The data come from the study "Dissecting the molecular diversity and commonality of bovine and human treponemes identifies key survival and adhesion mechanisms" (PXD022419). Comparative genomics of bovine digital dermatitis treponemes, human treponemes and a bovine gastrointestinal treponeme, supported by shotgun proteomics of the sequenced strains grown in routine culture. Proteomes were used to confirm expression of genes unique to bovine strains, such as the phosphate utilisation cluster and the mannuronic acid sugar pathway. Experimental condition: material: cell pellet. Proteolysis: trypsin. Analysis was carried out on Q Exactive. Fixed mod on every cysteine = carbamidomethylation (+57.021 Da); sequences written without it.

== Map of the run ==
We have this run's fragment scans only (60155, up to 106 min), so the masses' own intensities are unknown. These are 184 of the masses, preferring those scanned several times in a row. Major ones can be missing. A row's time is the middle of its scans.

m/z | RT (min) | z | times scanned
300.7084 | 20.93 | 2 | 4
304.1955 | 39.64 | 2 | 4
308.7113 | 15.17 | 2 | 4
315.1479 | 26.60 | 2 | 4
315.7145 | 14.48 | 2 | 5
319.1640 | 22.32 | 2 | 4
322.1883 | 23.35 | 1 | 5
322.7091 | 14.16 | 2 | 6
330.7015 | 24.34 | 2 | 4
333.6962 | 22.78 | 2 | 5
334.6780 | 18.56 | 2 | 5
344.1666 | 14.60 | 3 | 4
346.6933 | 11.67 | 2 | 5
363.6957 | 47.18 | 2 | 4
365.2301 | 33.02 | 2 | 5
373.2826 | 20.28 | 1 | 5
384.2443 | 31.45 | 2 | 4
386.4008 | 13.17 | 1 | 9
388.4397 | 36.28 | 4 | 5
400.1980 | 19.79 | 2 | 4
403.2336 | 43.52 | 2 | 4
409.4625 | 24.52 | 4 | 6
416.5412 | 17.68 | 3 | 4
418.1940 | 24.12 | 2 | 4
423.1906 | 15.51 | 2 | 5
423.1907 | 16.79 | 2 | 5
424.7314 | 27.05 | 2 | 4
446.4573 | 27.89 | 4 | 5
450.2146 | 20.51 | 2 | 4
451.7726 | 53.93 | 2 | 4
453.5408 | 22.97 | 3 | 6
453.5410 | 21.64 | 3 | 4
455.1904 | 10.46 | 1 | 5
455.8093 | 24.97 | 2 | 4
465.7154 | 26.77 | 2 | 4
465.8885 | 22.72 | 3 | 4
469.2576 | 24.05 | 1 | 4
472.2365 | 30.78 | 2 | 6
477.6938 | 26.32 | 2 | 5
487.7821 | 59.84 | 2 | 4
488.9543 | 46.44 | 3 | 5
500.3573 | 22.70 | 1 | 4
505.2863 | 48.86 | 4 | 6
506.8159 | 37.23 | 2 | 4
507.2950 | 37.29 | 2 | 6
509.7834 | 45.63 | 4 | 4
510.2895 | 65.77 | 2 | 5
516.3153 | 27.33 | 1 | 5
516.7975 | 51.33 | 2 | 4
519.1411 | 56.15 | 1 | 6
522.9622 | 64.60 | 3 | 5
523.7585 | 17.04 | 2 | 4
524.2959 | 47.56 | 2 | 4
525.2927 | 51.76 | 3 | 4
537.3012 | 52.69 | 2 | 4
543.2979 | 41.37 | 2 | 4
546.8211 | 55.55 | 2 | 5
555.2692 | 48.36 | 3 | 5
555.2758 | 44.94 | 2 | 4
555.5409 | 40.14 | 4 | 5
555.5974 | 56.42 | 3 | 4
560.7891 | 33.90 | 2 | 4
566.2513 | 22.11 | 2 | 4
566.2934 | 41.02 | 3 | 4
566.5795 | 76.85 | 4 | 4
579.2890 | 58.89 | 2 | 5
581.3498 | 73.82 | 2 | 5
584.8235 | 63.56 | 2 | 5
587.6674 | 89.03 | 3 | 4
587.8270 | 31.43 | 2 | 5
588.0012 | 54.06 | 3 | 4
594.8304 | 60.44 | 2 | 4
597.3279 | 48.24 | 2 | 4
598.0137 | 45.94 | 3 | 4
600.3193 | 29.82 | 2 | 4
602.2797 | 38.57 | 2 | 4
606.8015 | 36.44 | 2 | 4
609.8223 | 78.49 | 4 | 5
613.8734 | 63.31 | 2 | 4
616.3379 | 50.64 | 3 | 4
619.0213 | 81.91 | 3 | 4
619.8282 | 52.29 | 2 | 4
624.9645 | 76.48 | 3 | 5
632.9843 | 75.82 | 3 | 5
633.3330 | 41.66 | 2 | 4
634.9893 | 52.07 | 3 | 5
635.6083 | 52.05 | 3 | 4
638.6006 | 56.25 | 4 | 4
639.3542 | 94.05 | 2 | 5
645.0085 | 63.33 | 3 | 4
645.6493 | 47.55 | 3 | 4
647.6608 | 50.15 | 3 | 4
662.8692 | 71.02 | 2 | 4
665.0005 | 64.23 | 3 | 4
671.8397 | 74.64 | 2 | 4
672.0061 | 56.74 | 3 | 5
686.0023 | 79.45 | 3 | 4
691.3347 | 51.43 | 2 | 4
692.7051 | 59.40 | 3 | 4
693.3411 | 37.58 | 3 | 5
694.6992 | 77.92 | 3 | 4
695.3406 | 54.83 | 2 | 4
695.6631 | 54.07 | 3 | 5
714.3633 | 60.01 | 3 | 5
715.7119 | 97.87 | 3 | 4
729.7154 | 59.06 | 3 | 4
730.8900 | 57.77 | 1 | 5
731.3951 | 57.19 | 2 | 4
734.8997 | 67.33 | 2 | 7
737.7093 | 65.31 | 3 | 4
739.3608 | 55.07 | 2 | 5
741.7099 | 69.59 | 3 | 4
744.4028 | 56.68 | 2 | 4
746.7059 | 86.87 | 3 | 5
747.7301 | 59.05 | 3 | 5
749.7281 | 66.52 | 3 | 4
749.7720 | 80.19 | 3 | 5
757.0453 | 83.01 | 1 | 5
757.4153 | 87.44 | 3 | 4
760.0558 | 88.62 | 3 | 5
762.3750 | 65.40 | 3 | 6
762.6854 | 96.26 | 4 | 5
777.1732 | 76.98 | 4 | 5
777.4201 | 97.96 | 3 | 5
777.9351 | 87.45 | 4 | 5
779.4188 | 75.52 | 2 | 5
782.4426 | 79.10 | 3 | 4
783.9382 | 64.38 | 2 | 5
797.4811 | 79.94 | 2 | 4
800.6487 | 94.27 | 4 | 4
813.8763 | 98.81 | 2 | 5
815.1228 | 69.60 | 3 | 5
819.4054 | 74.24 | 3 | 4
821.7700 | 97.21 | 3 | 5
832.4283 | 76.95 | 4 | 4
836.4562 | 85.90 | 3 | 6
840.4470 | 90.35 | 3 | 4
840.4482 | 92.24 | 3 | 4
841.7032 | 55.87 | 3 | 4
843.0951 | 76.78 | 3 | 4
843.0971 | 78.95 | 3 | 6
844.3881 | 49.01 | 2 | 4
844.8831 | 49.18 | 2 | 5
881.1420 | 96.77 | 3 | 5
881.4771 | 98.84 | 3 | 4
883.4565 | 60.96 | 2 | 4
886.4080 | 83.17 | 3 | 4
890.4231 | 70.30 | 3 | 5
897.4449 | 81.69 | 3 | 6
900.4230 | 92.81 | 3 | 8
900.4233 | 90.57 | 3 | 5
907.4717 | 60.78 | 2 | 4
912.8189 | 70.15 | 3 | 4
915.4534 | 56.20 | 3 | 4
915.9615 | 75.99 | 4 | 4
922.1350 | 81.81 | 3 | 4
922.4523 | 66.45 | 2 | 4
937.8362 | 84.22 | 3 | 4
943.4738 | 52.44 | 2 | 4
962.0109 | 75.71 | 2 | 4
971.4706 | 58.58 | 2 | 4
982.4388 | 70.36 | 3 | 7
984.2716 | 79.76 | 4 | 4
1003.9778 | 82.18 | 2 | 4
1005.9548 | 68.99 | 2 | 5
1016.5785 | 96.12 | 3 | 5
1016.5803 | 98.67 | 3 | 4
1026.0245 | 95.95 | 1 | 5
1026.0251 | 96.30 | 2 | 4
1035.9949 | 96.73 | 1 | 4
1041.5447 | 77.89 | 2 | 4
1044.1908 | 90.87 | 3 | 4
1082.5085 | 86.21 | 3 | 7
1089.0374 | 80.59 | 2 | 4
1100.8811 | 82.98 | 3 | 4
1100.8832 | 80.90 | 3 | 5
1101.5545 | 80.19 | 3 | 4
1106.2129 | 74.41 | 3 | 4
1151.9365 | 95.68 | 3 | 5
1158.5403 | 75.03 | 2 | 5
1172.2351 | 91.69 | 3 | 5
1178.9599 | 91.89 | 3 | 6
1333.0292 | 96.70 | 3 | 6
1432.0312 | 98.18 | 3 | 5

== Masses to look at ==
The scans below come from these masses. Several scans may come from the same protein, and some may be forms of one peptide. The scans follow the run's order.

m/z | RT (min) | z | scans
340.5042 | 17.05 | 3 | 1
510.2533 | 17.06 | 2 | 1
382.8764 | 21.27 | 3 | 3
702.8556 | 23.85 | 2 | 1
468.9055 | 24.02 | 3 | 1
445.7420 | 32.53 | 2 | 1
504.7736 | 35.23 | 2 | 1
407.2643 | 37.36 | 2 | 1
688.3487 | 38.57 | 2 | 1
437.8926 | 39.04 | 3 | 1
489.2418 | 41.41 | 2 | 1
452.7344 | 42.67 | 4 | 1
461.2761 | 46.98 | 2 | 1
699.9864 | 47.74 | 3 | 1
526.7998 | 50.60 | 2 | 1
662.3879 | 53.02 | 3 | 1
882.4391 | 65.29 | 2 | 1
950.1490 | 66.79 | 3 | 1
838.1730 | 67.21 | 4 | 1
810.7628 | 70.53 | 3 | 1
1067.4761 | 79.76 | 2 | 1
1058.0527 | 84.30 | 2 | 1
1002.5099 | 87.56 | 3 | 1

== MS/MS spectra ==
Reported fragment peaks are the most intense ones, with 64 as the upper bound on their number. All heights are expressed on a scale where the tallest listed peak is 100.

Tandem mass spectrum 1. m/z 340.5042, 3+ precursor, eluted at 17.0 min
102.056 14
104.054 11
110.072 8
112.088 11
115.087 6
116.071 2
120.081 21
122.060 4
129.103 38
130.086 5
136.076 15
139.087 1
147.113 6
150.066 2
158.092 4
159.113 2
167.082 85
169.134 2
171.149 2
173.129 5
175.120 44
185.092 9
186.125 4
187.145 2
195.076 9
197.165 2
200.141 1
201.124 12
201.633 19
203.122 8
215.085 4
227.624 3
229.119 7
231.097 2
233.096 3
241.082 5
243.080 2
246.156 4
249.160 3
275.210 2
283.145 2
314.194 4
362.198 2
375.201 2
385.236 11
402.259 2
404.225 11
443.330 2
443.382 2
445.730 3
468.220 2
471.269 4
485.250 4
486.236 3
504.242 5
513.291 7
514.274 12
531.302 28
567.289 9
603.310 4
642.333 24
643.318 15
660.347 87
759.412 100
Annotation: y1 +R (175.120) | y3 +AR (402.259) | y3(2+) (201.633) | y4 +E (531.302) | y5 +E (660.347) | y6 +V (759.412) | y7(2+) +M (445.730) | y1-NH3 (158.092) | y2-NH3 (314.194) | y3-NH3 (385.236) | y4-H2O (513.291) | y4-NH3 (514.274) | y5-H2O (642.333) | y5-NH3 (643.318) | b2-H2O (243.080) | a1 (102.056) | a2 (233.096) | int(VE-CO) (201.124) | int(VE) (229.119) | int(EEAR) (486.236) | imm M (104.054) | imm R-NH3 (112.088)
Possible peptides: {"EMVEEARR": "99%"}
From: Histidinol-phosphatase (FUT82_11690, A0A0B7GW58, Treponema phagedenis)

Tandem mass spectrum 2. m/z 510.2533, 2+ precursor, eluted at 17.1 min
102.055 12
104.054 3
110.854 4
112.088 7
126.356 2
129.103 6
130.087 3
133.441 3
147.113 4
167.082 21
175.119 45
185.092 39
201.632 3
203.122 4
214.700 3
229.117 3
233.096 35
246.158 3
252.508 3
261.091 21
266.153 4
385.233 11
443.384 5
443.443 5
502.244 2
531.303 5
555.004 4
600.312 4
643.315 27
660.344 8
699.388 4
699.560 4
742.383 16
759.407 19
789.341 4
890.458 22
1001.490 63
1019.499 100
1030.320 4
Same neutral mass as scan 1, at another charge and at about the same time. Shared peaks include scan 1's y1, y4, y5 and y6.
Annotation: y1 +R (175.119) | y4 +EAR (531.303) | y4(2+) (266.153) | y5 +E (660.344) | y6 +V (759.407) | y7 +M (890.458) | b2 +EM (261.091) | y3-NH3 (385.233) | y5-NH3 (643.315) | y6-NH3 (742.383) | a1 (102.055) | a2 (233.096) | precursor (1019.499) | int(VE) (229.117) | imm M (104.054) | imm R-NH3 (112.088)
Possible peptides: {"EMVEEARR": "99%"}
From: Histidinol-phosphatase (FUT82_11690, A0A0B7GW58, Treponema phagedenis)

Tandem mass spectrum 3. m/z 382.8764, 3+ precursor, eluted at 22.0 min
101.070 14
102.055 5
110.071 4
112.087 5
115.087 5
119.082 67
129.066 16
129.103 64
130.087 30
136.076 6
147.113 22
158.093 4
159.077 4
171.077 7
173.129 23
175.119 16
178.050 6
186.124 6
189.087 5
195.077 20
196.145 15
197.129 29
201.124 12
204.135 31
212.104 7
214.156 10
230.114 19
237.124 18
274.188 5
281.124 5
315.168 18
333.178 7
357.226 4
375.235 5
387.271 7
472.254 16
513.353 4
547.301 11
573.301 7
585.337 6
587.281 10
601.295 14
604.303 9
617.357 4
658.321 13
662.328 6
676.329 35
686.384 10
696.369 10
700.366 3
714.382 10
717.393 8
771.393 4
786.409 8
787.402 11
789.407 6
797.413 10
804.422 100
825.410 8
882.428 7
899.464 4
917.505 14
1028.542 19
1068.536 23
Annotation: y1 +K (147.113) | y2 +G (204.135) | y3 +E (333.178) | y5 +RD (604.303) | y6 +I (717.393) | y7 +S (804.422) | y8 +I (917.505) | b2 +TQ (230.114) | y1-H2O (129.103) | y1-NH3 (130.087) | y2-H2O (186.124) | y3-H2O (315.168) | y5-NH3 (587.281) | y6-NH3 (700.366) | y7-H2O (786.409) | y7-NH3 (787.402) | y9-NH3 (1028.542) | b2-H2O (212.104) | b7-NH3 (797.413) | int(SIR) (357.226) | int(SIRD) (472.254) | imm Q (101.070) | imm E (102.055) | imm R-NH3 (112.087)
Possible peptides: {"TQISIRDEGK": "99%"}
From: Cyclic nucleotide-binding domain protein (FUT82_04460, A0A0B7GSZ0, Treponema phagedenis)

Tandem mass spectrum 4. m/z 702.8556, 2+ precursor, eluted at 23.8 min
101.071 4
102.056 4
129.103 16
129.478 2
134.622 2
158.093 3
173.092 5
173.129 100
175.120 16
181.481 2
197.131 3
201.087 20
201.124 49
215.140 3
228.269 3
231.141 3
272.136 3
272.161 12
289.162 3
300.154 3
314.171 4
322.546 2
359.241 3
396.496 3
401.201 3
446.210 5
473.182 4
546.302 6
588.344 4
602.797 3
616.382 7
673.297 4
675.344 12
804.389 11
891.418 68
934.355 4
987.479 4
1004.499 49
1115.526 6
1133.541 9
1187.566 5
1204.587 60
Annotation: y1 +R (175.120) | y2 +N (289.162) | y4 +EK (546.302) | y5 +E (675.344) | y6 +E (804.389) | y7 +S (891.418) | y7(2+) (446.210) | y8 +L (1004.499) | y9 +E (1133.541) | y10 +A (1204.587) | y10(2+) (602.797) | b2 +TV (201.124) | b3 +A (272.161) | b4 +E (401.201) | y1-NH3 (158.093) | y2-NH3 (272.136) | y8-NH3 (987.479) | y9-H2O (1115.526) | y10-NH3 (1187.566) | a2 (173.129) | int(AE-CO) (173.092) | int(AE) (201.087) | int(VAE) (300.154) | int(AEL) (314.171) | imm E (102.056)
Possible peptides: {"TVAELSEEEKNR": "99%"}
From: dITP/XTP pyrophosphatase (rdgB, A0A0B7GS41, Treponema phagedenis)

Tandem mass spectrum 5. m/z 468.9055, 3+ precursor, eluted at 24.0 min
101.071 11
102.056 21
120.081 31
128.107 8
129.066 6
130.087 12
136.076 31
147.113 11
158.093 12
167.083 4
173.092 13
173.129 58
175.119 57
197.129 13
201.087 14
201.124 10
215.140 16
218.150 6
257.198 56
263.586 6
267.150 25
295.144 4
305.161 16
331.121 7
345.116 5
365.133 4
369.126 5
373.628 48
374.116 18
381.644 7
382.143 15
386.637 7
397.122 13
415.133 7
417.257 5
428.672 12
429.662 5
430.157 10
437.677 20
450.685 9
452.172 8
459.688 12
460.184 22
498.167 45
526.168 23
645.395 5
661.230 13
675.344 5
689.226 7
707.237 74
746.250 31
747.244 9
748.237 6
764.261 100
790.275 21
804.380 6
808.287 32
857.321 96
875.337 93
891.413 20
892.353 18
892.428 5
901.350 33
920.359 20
Same neutral mass as scan 4, at another charge and at about the same time. Recurring here: scan 4's b2, y1, y5, y6 and y7.
Annotation: y1 +R (175.119) | y3 +KN (417.257) | y5 +EE (675.344) | y6 +E (804.380) | y7 +S (891.413) | b2 +TV (201.124) | y1-NH3 (158.093) | a2 (173.129) | imm E (102.056)
Possible peptides: {"TVAELSEEEKNR": "90%"}
From: dITP/XTP pyrophosphatase (rdgB, A0A0B7GS41, Treponema phagedenis)

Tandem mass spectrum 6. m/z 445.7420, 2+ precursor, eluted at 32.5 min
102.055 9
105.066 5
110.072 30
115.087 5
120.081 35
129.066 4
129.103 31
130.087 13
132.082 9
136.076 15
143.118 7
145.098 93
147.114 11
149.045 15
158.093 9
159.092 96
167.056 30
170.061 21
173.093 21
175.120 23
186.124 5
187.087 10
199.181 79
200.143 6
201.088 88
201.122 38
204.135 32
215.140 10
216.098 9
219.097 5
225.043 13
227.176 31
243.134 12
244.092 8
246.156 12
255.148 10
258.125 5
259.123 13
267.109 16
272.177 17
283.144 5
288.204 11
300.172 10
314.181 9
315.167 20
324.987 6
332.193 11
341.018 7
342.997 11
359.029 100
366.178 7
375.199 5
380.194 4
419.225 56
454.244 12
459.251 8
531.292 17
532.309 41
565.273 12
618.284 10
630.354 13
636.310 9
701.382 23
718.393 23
Annotation: y1 +K (147.114) | y2 +G (204.135) | y3 +Q (332.193) | y4 +S (419.225) | y5 +L (532.309) | y6 +W (718.393) | b2 +TA (173.093) | y1-H2O (129.103) | y1-NH3 (130.087) | y2-H2O (186.124) | y3-H2O (314.181) | y3-NH3 (315.167) | b4-H2O (454.244) | a2 (145.098) | imm W (159.092)
Possible peptides: {"TAWLSQGK": "99%"}
From: Cyclic nucleotide-binding domain protein (FUT82_04460, A0A0B7GSZ0, Treponema phagedenis)

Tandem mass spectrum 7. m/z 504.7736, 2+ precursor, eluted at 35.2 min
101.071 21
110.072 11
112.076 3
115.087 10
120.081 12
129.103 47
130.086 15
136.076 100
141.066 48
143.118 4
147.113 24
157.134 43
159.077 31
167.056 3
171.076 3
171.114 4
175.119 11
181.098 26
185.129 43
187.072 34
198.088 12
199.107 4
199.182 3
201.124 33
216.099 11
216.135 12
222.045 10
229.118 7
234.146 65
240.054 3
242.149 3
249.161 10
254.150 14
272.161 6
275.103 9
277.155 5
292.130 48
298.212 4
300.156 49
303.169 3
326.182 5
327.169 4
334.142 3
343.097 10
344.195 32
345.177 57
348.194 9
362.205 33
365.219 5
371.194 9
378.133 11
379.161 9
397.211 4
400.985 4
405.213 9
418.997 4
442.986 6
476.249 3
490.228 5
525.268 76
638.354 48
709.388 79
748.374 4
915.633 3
Annotation: y1 +K (147.113) | y2 +S (234.146) | y3 +Q (362.205) | y4 +Y (525.268) | y5 +L (638.354) | y6 +A (709.388) | b2 +AD (187.072) | b3 +I (300.156) | b4 +A (371.194) | y1-H2O (129.103) | y1-NH3 (130.086) | y2-H2O (216.135) | y3-H2O (344.195) | y3-NH3 (345.177) | a2 (159.077) | a3 (272.161) | int(IA-CO) (157.134) | int(IA) (185.129) | int(QS-H2O) (198.088) | int(DI-CO) (201.124) | int(QS) (216.099) | int(DI) (229.118) | int(LY-CO) (249.161) | int(LY) (277.155) | int(YQ) (292.130) | int(IAL) (298.212) | int(ALY) (348.194) | int(YQS) (379.161) | int(LYQ) (405.213) | int(ALYQ) (476.249) | imm Q (101.071) | imm Y (136.076)
Possible peptides: {"ADIALYQSK": "99%"}
From: diguanylate cyclase (FUT82_06215, A0A0B7GW89, Treponema phagedenis)

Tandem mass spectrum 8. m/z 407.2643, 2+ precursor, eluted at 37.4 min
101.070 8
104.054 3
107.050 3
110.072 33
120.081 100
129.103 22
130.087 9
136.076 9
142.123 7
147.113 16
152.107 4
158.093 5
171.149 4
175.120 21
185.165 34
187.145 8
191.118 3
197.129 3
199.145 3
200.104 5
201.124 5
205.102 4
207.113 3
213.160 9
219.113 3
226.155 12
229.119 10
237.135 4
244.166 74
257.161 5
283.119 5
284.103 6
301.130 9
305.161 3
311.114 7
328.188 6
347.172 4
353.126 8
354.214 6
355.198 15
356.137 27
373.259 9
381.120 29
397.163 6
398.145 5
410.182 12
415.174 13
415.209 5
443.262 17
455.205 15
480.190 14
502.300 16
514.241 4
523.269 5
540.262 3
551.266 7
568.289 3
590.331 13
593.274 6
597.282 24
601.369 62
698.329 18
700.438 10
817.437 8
Annotation: y1 +R (175.120) | y3 +VV (373.259) | y4 +E (502.300) | y5 +V (601.369) | y6 +V (700.438) | b2 +LV (213.160) | y1-NH3 (158.093) | y2-NH3 (257.161) | a2 (185.165) | int(VVE) (328.188)
Possible peptides: {"LVVEVVR": "98%"}
From: Ig-like domain-containing protein (FUT82_10250, A0AAE6M7Y1, Treponema phagedenis)
Further peaks fit a co-eluting peptide: NYHVLFAQPK, charge 3, m/z 406.22; its peaks: y1 (147.113) | y2 (244.166) | b3 (415.174) | y4 (443.262) | b4 (514.241) | y5 (590.331)

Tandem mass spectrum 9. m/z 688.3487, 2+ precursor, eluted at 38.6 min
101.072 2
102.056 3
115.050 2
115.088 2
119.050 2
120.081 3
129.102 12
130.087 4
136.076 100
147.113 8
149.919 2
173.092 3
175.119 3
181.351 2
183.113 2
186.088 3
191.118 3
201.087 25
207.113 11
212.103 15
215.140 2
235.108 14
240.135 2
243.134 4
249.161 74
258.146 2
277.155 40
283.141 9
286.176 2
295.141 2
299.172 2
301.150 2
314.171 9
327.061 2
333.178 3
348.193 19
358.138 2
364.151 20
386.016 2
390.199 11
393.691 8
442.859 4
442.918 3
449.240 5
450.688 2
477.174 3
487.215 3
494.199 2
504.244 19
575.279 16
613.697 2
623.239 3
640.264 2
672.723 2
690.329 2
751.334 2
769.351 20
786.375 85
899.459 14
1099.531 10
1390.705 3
Annotation: y1 +K (147.113) | y3 +GE (333.178) | y4 +G (390.199) | y5 +N (504.244) | y6 +A (575.279) | y8 +PN (786.375) | y8(2+) (393.691) | y9 +L (899.459) | y11 +AE (1099.531) | b2 +LY (277.155) | b3 +A (348.193) | y1-H2O (129.102) | y1-NH3 (130.087) | y2-H2O (258.146) | y5-NH3 (487.215) | y8-NH3 (769.351) | a2 (249.161) | int(GG) (115.050) | int(AE-CO) (173.092) | int(NA) (186.088) | int(AE) (201.087) | int(YA-CO) (207.113) | int(PN) (212.103) | int(EL-CO) (215.140) | int(YA) (235.108) | int(EL) (243.134) | int(PNA) (283.141) | int(AEL) (314.171) | int(NGGE) (358.138) | int(YAE) (364.151) | imm E (102.056) | imm Y (136.076)
Possible peptides: {"LYAELPNANGGEK": "99%"}
From: Ig-like domain-containing protein (FUT82_10250, A0AAE6M7Y1, Treponema phagedenis)

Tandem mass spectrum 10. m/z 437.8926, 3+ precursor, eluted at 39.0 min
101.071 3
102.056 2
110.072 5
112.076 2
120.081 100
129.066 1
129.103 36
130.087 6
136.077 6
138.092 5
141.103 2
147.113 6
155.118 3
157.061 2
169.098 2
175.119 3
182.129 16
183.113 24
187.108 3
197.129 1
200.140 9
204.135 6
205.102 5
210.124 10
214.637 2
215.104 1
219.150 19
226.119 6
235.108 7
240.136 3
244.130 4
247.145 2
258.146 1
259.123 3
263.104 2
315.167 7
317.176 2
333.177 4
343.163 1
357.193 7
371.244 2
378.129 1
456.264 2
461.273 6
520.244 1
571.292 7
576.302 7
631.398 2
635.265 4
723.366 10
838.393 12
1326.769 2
Annotation: y1 +K (147.113) | y2 +G (204.135) | y3 +E (333.177) | y4 +K (461.273) | y5 +D (576.302) | y6 +F (723.366) | y7 +D (838.393) | y1-H2O (129.103) | y1-NH3 (130.087) | y2-NH3 (187.108) | y3-H2O (315.167) | b2-H2O (210.124) | b3-H2O (357.193) | b4-H2O (456.264) | b5-H2O (571.292) | a1 (101.071) | a2 (200.140) | int(VD) (215.104) | int(VF-CO) (219.150) | int(DF-CO) (235.108) | int(KE-H2O) (240.136) | int(DK) (244.130) | int(VF) (247.145) | int(KE) (258.146) | int(DF) (263.104) | int(DFD) (378.129) | int(FDKE) (520.244) | imm E (102.056) | imm F (120.081)
Possible peptides: {"QVFVDFDKEGK": "99%"}
From: PQQ-binding-like beta-propeller repeat protein (FUT82_05460, A0A0B7GUK1, Treponema phagedenis)

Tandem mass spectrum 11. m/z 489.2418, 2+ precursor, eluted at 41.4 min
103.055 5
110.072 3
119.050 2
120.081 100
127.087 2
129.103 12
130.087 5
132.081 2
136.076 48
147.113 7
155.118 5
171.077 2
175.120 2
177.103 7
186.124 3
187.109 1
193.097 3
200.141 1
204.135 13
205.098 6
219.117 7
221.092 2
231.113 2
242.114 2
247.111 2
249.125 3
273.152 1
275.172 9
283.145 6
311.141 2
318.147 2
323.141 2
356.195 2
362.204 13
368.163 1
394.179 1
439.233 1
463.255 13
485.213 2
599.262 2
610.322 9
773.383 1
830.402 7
Annotation: y1 +K (147.113) | y2 +G (204.135) | y3 +A (275.172) | y4 +S (362.204) | y5 +T (463.255) | y6 +F (610.322) | y7 +Y (773.383) | y8 +G (830.402) | b2 +FG (205.098) | b3 +Y (368.163) | y1-H2O (129.103) | y1-NH3 (130.087) | y2-H2O (186.124) | y2-NH3 (187.109) | a2 (177.103) | int(GY-CO) (193.097) | int(GY) (221.092) | int(FT-H2O) (231.113) | int(FT) (249.125) | int(YF-CO) (283.145) | int(YF) (311.141) | imm F (120.081) | imm Y (136.076)
Possible peptides: {"FGYFTSAGK": "99%"}
From: PQQ-binding-like beta-propeller repeat protein (FUT82_05460, A0A0B7GUK1, Treponema phagedenis)

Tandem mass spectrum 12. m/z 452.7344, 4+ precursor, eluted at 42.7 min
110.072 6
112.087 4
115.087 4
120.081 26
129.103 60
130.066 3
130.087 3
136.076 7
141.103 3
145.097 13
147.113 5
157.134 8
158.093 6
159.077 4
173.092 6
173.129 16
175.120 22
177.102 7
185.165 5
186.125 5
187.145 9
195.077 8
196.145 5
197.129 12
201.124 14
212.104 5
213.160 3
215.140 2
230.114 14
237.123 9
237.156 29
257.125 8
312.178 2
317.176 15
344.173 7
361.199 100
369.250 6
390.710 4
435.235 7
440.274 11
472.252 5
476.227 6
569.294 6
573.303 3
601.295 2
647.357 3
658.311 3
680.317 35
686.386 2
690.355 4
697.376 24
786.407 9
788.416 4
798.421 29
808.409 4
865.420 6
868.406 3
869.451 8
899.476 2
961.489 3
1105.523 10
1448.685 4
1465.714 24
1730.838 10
Compared with scan 3, this peptide measures about 661.30 Da heavier. The peaks in common include scan 3's b2. Moved by the same mass: that scan's y1 to 808.409 (y6 here), y7 to 1465.714 (y12 here).
Annotation: y1 +R (175.120) | y2 +W (361.199) | y3 +D (476.227) | y5 +GF (680.317) | y6 +K (808.409) | y12 (1465.714) | b2 +TQ (230.114) | b8(2+) (472.252) | y1-NH3 (158.093) | y2-NH3 (344.173) | y12-NH3 (1448.685) | b2-H2O (212.104) | imm R-NH3 (112.087) | imm F (120.081)
Possible peptides: {"TQISIRDEGKGFDWR": "99%"}
From: Cyclic nucleotide-binding domain protein (FUT82_04460, A0A0B7GSZ0, Treponema phagedenis)

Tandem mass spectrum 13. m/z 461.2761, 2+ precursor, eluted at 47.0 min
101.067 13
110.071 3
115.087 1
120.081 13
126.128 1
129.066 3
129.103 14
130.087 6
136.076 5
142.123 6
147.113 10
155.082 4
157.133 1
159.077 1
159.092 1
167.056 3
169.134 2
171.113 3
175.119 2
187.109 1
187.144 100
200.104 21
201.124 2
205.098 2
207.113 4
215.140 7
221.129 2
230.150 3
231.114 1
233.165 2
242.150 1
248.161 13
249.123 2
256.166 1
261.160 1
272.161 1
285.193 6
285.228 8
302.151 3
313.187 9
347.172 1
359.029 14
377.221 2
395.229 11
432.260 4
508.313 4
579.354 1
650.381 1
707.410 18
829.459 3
Annotation: y1 +K (147.113) | y2 +T (248.161) | y3 +F (395.229) | y4 +L (508.313) | y5 +A (579.354) | y7 +GA (707.410) | b2 +TL (215.140) | b3 +G (272.161) | y1-H2O (129.103) | y1-NH3 (130.087) | y2-H2O (230.150) | y3-H2O (377.221) | a2 (187.144) | int(GA) (129.066) | int(LG) (171.113) | int(GAA) (200.104) | int(FT-CO) (221.129) | int(FT-H2O) (231.114) | int(LF-CO) (233.165) | int(LGA) (242.150) | int(FT) (249.123) | int(AAL) (256.166) | int(LF) (261.160) | int(LGAA) (313.187) | imm F (120.081)
Possible peptides: {"TLGAALFTK": "99%"}
From: diguanylate cyclase (FUT82_06215, A0A0B7GW89, Treponema phagedenis)

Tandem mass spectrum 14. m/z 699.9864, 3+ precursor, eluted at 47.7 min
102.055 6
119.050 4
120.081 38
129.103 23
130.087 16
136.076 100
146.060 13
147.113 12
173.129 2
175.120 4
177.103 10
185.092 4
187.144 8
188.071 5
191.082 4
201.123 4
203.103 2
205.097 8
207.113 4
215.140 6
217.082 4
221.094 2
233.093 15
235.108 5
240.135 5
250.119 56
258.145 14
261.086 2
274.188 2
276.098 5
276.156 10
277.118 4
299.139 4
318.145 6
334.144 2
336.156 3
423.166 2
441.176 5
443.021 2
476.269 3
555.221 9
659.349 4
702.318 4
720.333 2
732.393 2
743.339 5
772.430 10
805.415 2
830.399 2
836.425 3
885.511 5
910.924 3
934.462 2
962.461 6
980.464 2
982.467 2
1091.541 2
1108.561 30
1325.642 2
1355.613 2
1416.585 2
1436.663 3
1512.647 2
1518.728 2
Annotation: y1 +K (147.113) | y2 +E (276.156) | y4 +SI (476.269) | y9 (1108.561) | y15(2+) (910.924) | b3 +NYY (441.176) | y1-H2O (129.103) | y1-NH3 (130.087) | y2-H2O (258.145) | y9-NH3 (1091.541) | y12-NH3 (1436.663) | b2-NH3 (261.086) | b3-H2O (423.166) | a2 (250.119) | int(SI-CO) (173.129) | int(GF-CO) (177.103) | int(SI) (201.123) | int(GF) (205.097) | int(TD) (217.082) | int(YG) (221.094) | int(FE) (277.118) | int(PDRTYS) (720.333) | imm E (102.055) | imm F (120.081) | imm Y (136.076)
Possible peptides: {"NYYGFETDPDRTYSIEK": "90%"}
From: diguanylate cyclase (FUT82_06215, A0A0B7GW89, Treponema phagedenis)

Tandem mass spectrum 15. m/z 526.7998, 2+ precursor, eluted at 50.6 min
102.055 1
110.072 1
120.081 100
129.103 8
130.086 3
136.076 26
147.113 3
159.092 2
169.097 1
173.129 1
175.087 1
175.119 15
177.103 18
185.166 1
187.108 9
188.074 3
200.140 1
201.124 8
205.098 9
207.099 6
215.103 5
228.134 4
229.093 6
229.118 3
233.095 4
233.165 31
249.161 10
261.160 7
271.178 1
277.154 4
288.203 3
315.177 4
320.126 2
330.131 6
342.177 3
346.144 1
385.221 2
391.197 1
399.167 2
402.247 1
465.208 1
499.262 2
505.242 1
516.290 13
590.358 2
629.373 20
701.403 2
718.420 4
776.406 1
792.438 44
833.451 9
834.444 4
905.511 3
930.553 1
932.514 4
Annotation: y1 +R (175.119) | y2 +I (288.203) | y3 +N (402.247) | y4 +N (516.290) | y5 +I (629.373) | y6 +Y (792.438) | b2 +FL (261.160) | y2-NH3 (271.178) | y3-NH3 (385.221) | y4-NH3 (499.262) | a2 (233.165) | int(IN-CO) (200.140) | int(IN) (228.134) | int(NN) (229.093) | int(LY-CO) (249.161) | int(LY) (277.154) | int(INN) (342.177) | int(YIN) (391.197) | int(YINN) (505.242) | imm F (120.081) | imm Y (136.076)
Possible peptides: {"FLYINNIR": "99%"}
From: Histidinol-phosphatase (FUT82_11690, A0A0B7GW58, Treponema phagedenis)

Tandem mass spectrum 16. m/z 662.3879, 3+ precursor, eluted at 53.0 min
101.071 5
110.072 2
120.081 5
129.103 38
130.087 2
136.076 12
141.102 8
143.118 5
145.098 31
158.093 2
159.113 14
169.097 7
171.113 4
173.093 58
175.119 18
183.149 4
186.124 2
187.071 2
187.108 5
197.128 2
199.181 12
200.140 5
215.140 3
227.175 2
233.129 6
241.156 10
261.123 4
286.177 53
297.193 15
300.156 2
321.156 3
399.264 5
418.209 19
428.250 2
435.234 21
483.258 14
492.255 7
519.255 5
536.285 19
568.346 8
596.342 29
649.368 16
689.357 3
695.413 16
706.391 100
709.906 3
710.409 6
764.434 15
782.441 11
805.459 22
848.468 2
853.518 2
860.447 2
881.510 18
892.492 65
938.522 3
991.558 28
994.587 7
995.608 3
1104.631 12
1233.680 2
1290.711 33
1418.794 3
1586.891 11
Annotation: y1 +R (175.119) | y3 +PY (435.234) | y4 +T (536.285) | y5 +I (649.368) | y6 +G (706.391) | y7 +V (805.459) | y8 +S (892.492) | y9 +V (991.558) | y10 +I (1104.631) | y11 +E (1233.680) | y12 +G (1290.711) | y13 +K (1418.794) | y13(2+) (709.906) | y15 +PA (1586.891) | b2 +TA (173.093) | b3 +I (286.177) | b4 +I (399.264) | b9 (881.510) | b10 +I (994.587) | y1-NH3 (158.093) | y2-NH3 (321.156) | y3-NH3 (418.209) | y4-NH3 (519.255) | y6-NH3 (689.357) | a2 (145.098) | a9 (853.518) | int(PA-CO) (141.102) | int(GI-CO) (143.118) | int(VS-CO) (159.113) | int(PA) (169.097) | int(GI) (171.113) | int(KG) (186.124) | int(GE) (187.071) | int(VS) (187.108) | int(IT-H2O) (197.128) | int(II-CO) (199.181) | int(AK) (200.140) | int(IT) (215.140) | int(II) (227.175) | int(PY-CO) (233.129) | int(PY) (261.123) | int(PAK) (297.193) | int(GEI) (300.156) | int(KGEI) (428.250) | int(PAKGE) (483.258) | int(PAKGEI) (596.342) | imm Y (136.076)
Possible peptides: {"TAIIPAKGEIVSVGITPYR": "99%"}
From: PQQ-binding-like beta-propeller repeat protein (FUT82_05460, A0A0B7GUK1, Treponema phagedenis)

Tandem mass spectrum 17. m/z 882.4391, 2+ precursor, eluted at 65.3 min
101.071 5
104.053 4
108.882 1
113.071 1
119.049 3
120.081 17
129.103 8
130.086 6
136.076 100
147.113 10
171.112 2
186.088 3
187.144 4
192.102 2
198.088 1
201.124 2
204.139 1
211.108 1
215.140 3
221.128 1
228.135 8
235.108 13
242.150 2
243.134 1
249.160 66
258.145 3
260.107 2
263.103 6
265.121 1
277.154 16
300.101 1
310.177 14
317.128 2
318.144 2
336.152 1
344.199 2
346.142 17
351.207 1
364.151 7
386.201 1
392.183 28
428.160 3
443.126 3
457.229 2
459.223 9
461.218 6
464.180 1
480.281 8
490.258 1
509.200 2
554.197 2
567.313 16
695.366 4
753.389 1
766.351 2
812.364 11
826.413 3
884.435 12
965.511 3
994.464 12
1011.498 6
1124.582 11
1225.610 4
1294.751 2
Annotation: y1 +K (147.113) | y2 +Y (310.177) | y4 +GL (480.281) | y5 +S (567.313) | y6 +Q (695.366) | y7 +M (826.413) | y9 +QG (1011.498) | y10 +I (1124.582) | y11 +T (1225.610) | b2 +YI (277.154) | b3 +D (392.183) | b6 +FTI (753.389) | y1-H2O (129.103) | y1-NH3 (130.086) | y9-NH3 (994.464) | a2 (249.160) | int(GL) (171.112) | int(QG) (186.088) | int(TI-CO) (187.144) | int(TI) (215.140) | int(DF-CO) (235.108) | int(IQ) (242.150) | int(SGL) (258.145) | int(MQ) (260.107) | int(DF) (263.103) | int(QGM) (317.128) | int(DFT-H2O) (346.142) | int(DFT) (364.151) | int(QSGL) (386.201) | imm Q (101.071) | imm M (104.053) | imm F (120.081) | imm Y (136.076)
Possible peptides: {"YIDFTIQGMQSGLYK": "99%"}
From: Histidinol-phosphatase (FUT82_11690, A0A0B7GW58, Treponema phagedenis)

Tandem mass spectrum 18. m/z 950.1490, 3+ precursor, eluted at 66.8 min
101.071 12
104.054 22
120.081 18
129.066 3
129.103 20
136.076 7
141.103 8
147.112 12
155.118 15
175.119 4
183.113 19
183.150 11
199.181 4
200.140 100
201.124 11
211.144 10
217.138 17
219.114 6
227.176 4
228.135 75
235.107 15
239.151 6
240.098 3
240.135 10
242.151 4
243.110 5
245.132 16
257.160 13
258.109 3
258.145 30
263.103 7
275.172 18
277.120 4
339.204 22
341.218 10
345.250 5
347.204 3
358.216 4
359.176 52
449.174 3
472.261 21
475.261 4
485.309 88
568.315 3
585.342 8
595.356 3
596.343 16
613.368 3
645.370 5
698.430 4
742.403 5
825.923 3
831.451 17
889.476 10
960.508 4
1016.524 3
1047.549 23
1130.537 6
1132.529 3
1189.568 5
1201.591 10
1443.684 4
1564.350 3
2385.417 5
Annotation: y1 +K (147.112) | y2 +Q (275.172) | y4 +PI (485.309) | y5 +Q (613.368) | y6 +E (742.403) | y7 +F (889.476) | y8 +A (960.508) | y9 +S (1047.549) | y14(2+) (825.923) | y19(2+) (1132.529) | b2 +NI (228.135) | b3 +M (359.176) | b4 +L (472.261) | b5 +L (585.342) | b6 +L (698.430) | y1-H2O (129.103) | y2-H2O (257.160) | y2-NH3 (258.145) | y5-NH3 (596.343) | b5-NH3 (568.315) | a2 (200.140) | int(SL-H2O) (183.113) | int(PI-CO) (183.150) | int(LL-CO) (199.181) | int(SL) (201.124) | int(PI) (211.144) | int(IM-CO) (217.138) | int(AF) (219.114) | int(LL) (227.176) | int(QE-H2O) (240.098) | int(IQ) (242.151) | int(NQ) (243.110) | int(IM) (245.132) | int(QE) (258.109) | int(FE) (277.120) | int(QPI) (339.204) | int(LLN) (341.218) | int(IML) (358.216) | imm Q (101.071) | imm M (104.054) | imm F (120.081)
Possible peptides: {"NIMLLLNQEEKDCSLSAFEQPIQK": "99%"}
From: PQQ-binding-like beta-propeller repeat protein (FUT82_05460, A0A0B7GUK1, Treponema phagedenis)

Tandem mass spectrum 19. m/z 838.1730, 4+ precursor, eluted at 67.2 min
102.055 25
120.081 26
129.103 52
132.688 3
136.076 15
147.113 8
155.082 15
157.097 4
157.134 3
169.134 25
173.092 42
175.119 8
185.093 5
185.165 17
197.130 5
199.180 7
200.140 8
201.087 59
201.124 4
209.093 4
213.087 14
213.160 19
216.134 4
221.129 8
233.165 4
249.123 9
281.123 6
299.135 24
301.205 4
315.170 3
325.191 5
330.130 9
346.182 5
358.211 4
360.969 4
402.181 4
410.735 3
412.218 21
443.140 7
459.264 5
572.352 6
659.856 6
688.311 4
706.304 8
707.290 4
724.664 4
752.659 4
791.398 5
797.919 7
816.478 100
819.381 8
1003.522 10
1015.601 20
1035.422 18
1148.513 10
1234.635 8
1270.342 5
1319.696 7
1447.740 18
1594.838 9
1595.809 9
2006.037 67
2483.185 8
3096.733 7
Annotation: y1 +R (175.119) | y3 +GN (346.182) | y4 +L (459.264) | y5 +I (572.352) | y7 +PF (816.478) | y9 +AK (1015.601) | y12(2+) +STD (659.856) | y13 +E (1447.740) | y14 +F (1594.838) | y14(2+) (797.919) | y18 (2006.037) | y18(2+) (1003.522) | b2 +AE (201.087) | b3 +E (330.130) | b9 (1035.422) | b10 +I (1148.513) | a2 (173.092) | int(PS-CO) (157.097) | int(PV-CO) (169.134) | int(PS) (185.093) | int(PV) (197.130) | int(AK) (200.140) | int(PD) (213.087) | int(SK) (216.134) | int(PSN-H2O) (281.123) | int(PSN) (299.135) | int(PFI) (358.211) | int(PSNL) (412.218) | int(PDYSKD) (706.304) | imm E (102.055) | imm F (120.081) | imm Y (136.076)
Possible peptides: {"AEEPDYSKDIPVPSNLFESTDAKPFILGNR": "90%"}
From: PQQ-binding-like beta-propeller repeat protein (FUT82_05460, A0A0B7GUK1, Treponema phagedenis)

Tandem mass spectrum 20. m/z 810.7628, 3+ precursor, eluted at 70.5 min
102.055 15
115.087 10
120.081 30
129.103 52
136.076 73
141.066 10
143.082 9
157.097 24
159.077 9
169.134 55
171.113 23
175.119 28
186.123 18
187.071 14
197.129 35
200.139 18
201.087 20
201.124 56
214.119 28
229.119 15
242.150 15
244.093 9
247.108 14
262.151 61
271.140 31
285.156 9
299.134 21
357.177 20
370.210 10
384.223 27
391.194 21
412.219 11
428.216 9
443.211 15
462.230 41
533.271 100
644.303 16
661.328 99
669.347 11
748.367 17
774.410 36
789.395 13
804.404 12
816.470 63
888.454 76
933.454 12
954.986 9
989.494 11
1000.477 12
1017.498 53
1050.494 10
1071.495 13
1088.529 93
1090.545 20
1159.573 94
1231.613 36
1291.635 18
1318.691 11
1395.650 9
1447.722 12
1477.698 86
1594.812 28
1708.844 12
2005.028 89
Against scan 19, this peptide measures about 919.40 Da lighter. Shared peaks include scan 19's y1, y7 and y14. Moved by the same mass: that scan's b10 to 229.119 (b2 here).
Annotation: y1 +R (175.119) | y7 (816.470) | y12 (1318.691) | y14 +FE (1594.812) | y17(2+) +SNL (954.986) | b2 +DI (229.119) | y14-NH3(2+) (789.395) | a2 (201.124) | imm E (102.055) | imm F (120.081)
Possible peptides: {"DIPVPSNLFESTDAKPFILGNR": "90%"}
From: PQQ-binding-like beta-propeller repeat protein (FUT82_05460, A0A0B7GUK1, Treponema phagedenis)
Further peaks fit a co-eluting peptide: ADLGAYQNRLEYTVIGVNVAAENLQAAESR, charge 4, m/z 809.67; its peaks: b2 (187.071) | y2 (262.151) | b4 (357.177) | y3 (391.194) | y4 (462.230) | y6 (661.328) | y7 (774.410) | y8 (888.454) | y9 (1017.498) | y10 (1088.529) | y19 (2005.028)

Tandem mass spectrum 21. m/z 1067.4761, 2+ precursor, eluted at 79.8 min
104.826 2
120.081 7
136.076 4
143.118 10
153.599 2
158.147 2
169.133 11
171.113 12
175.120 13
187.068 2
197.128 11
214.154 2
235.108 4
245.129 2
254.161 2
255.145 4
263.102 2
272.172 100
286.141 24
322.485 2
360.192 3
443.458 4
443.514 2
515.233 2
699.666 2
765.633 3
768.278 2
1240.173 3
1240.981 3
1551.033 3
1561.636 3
Annotation: y1 +R (175.120) | y2 +P (272.172) | b2 +AV (171.113) | b3 +D (286.141) | b13 (1561.636) | y2-H2O (254.161) | y2-NH3 (255.145) | a2 (143.118) | int(PV-CO) (169.133) | int(PV) (197.128) | int(DF-CO) (235.108) | int(FP) (245.129) | int(DF) (263.102) | int(PVY) (360.192) | int(YFGF) (515.233) | imm F (120.081) | imm Y (136.076)
Possible peptides: {"AVDFPVYFGFECEWDPR": "90%"}
From: Histidinol-phosphatase (FUT82_11690, A0A0B7GW58, Treponema phagedenis)

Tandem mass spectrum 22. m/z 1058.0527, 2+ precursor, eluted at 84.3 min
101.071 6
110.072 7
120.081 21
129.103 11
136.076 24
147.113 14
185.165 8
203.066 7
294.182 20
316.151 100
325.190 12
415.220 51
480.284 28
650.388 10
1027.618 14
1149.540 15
Annotation: y1 +K (147.113) | y2 +F (294.182) | y4 +SV (480.284) | y6 +AV (650.388) | b2 +SD (203.066) | b3 +I (316.151) | b4 +V (415.220) | y1-H2O (129.103) | imm Q (101.071) | imm F (120.081) | imm Y (136.076)
Possible peptides: {"SDIVIQTLSSYEEAVSVFK": "90%"}
From: Cyclic nucleotide-binding domain protein (FUT82_04460, A0A0B7GSZ0, Treponema phagedenis)

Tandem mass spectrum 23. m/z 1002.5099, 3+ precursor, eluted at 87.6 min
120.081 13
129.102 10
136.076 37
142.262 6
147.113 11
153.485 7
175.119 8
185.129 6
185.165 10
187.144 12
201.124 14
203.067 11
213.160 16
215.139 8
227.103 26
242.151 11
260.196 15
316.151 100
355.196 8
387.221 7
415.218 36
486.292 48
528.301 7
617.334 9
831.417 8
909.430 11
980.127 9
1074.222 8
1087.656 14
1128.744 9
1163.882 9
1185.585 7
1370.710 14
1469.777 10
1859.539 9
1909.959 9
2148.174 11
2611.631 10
Relative to scan 22, the neutral mass is about 890.42 Da heavier. The peaks in common include that scan's b2, b3, b4 and y1. Shifted by that mass: scan 22's y4 to 1370.710 (y11 here).
Annotation: y1 +K (147.113) | y2 +I (260.196) | y4 +PE (486.292) | y5 +M (617.334) | y7 +YE (909.430) | y11 (1370.710) | y12 +V (1469.777) | b2 +SD (203.067) | b3 +I (316.151) | b4 +V (415.218) | b5 +I (528.301) | y1-H2O (129.102) | int(IV-CO) (185.165) | int(TL-CO) (187.144) | int(LS) (201.124) | int(IV) (213.160) | int(TL) (215.139) | int(PE) (227.103) | int(IQ) (242.151) | imm F (120.081) | imm Y (136.076)
Possible peptides: {"SDIVIQTLSSYEEAVSVFKYEMPEIK": "90%"}
From: Cyclic nucleotide-binding domain protein (FUT82_04460, A0A0B7GSZ0, Treponema phagedenis)

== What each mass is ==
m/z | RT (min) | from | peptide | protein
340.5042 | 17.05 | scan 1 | EMVEEARR | Histidinol-phosphatase (A0A0B7GW58)
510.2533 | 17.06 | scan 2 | EMVEEARR | Histidinol-phosphatase (A0A0B7GW58)
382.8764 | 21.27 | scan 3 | TQISIRDEGK | Cyclic nucleotide-binding domain protein (A0A0B7GSZ0)
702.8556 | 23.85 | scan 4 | TVAELSEEEKNR | rdgB
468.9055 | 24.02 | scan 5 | TVAELSEEEKNR | rdgB
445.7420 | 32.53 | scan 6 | TAWLSQGK | Cyclic nucleotide-binding domain protein (A0A0B7GSZ0)
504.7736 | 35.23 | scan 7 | ADIALYQSK | diguanylate cyclase (A0A0B7GW89)
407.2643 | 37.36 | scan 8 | LVVEVVR | Ig-like domain-containing protein (A0AAE6M7Y1)
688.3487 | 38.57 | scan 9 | LYAELPNANGGEK | Ig-like domain-containing protein (A0AAE6M7Y1)
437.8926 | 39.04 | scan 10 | QVFVDFDKEGK | PQQ-binding-like beta-propeller repeat protein (A0A0B7GUK1)
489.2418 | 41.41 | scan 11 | FGYFTSAGK | PQQ-binding-like beta-propeller repeat protein (A0A0B7GUK1)
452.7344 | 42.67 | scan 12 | TQISIRDEGKGFDWR | Cyclic nucleotide-binding domain protein (A0A0B7GSZ0)
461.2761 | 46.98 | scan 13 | TLGAALFTK | diguanylate cyclase (A0A0B7GW89)
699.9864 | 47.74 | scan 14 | NYYGFETDPDRTYSIEK | diguanylate cyclase (A0A0B7GW89)
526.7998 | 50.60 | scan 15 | FLYINNIR | Histidinol-phosphatase (A0A0B7GW58)
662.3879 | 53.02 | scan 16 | TAIIPAKGEIVSVGITPYR | PQQ-binding-like beta-propeller repeat protein (A0A0B7GUK1)
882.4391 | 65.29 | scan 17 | YIDFTIQGMQSGLYK | Histidinol-phosphatase (A0A0B7GW58)
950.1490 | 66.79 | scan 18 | NIMLLLNQEEKDCSLSAFEQPIQK | PQQ-binding-like beta-propeller repeat protein (A0A0B7GUK1)
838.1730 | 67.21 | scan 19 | AEEPDYSKDIPVPSNLFESTDAKPFILGNR | PQQ-binding-like beta-propeller repeat protein (A0A0B7GUK1)
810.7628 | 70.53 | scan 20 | DIPVPSNLFESTDAKPFILGNR | PQQ-binding-like beta-propeller repeat protein (A0A0B7GUK1)
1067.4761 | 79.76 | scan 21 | AVDFPVYFGFECEWDPR | Histidinol-phosphatase (A0A0B7GW58)
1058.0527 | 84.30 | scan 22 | SDIVIQTLSSYEEAVSVFK | Cyclic nucleotide-binding domain protein (A0A0B7GSZ0)
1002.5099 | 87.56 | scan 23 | SDIVIQTLSSYEEAVSVFKYEMPEIK | Cyclic nucleotide-binding domain protein (A0A0B7GSZ0)

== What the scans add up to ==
- Scans 1, 2, 15, 17 and 21: 4 peptides of Histidinol-phosphatase (FUT82_11690, A0A0B7GW58, Treponema phagedenis). These scans cover residues 62-86, 117-124 and 132-146 of its 263 residues.
- Scans 3, 6, 12, 22 and 23: 5 peptides of Cyclic nucleotide-binding domain protein (FUT82_04460, A0A0B7GSZ0, Treponema phagedenis). These scans cover residues 26-51, 204-211 and 242-256 of its 438 residues.
- Scans 7, 13 and 14: 3 peptides of diguanylate cyclase (FUT82_06215, A0A0B7GW89, Treponema phagedenis). These scans cover residues 70-78, 91-107 and 343-351 of its 366 residues.
- Scans 8 and 9: 2 peptides of Ig-like domain-containing protein (FUT82_10250, A0AAE6M7Y1, Treponema phagedenis). These scans cover residues 856-875 of its 2999 residues.
- Scans 10, 11, 16, 18, 19 and 20: 6 peptides of PQQ-binding-like beta-propeller repeat protein (FUT82_05460, A0A0B7GUK1, Treponema phagedenis). These scans cover residues 58-96, 269-279 and 299-341 of its 378 residues.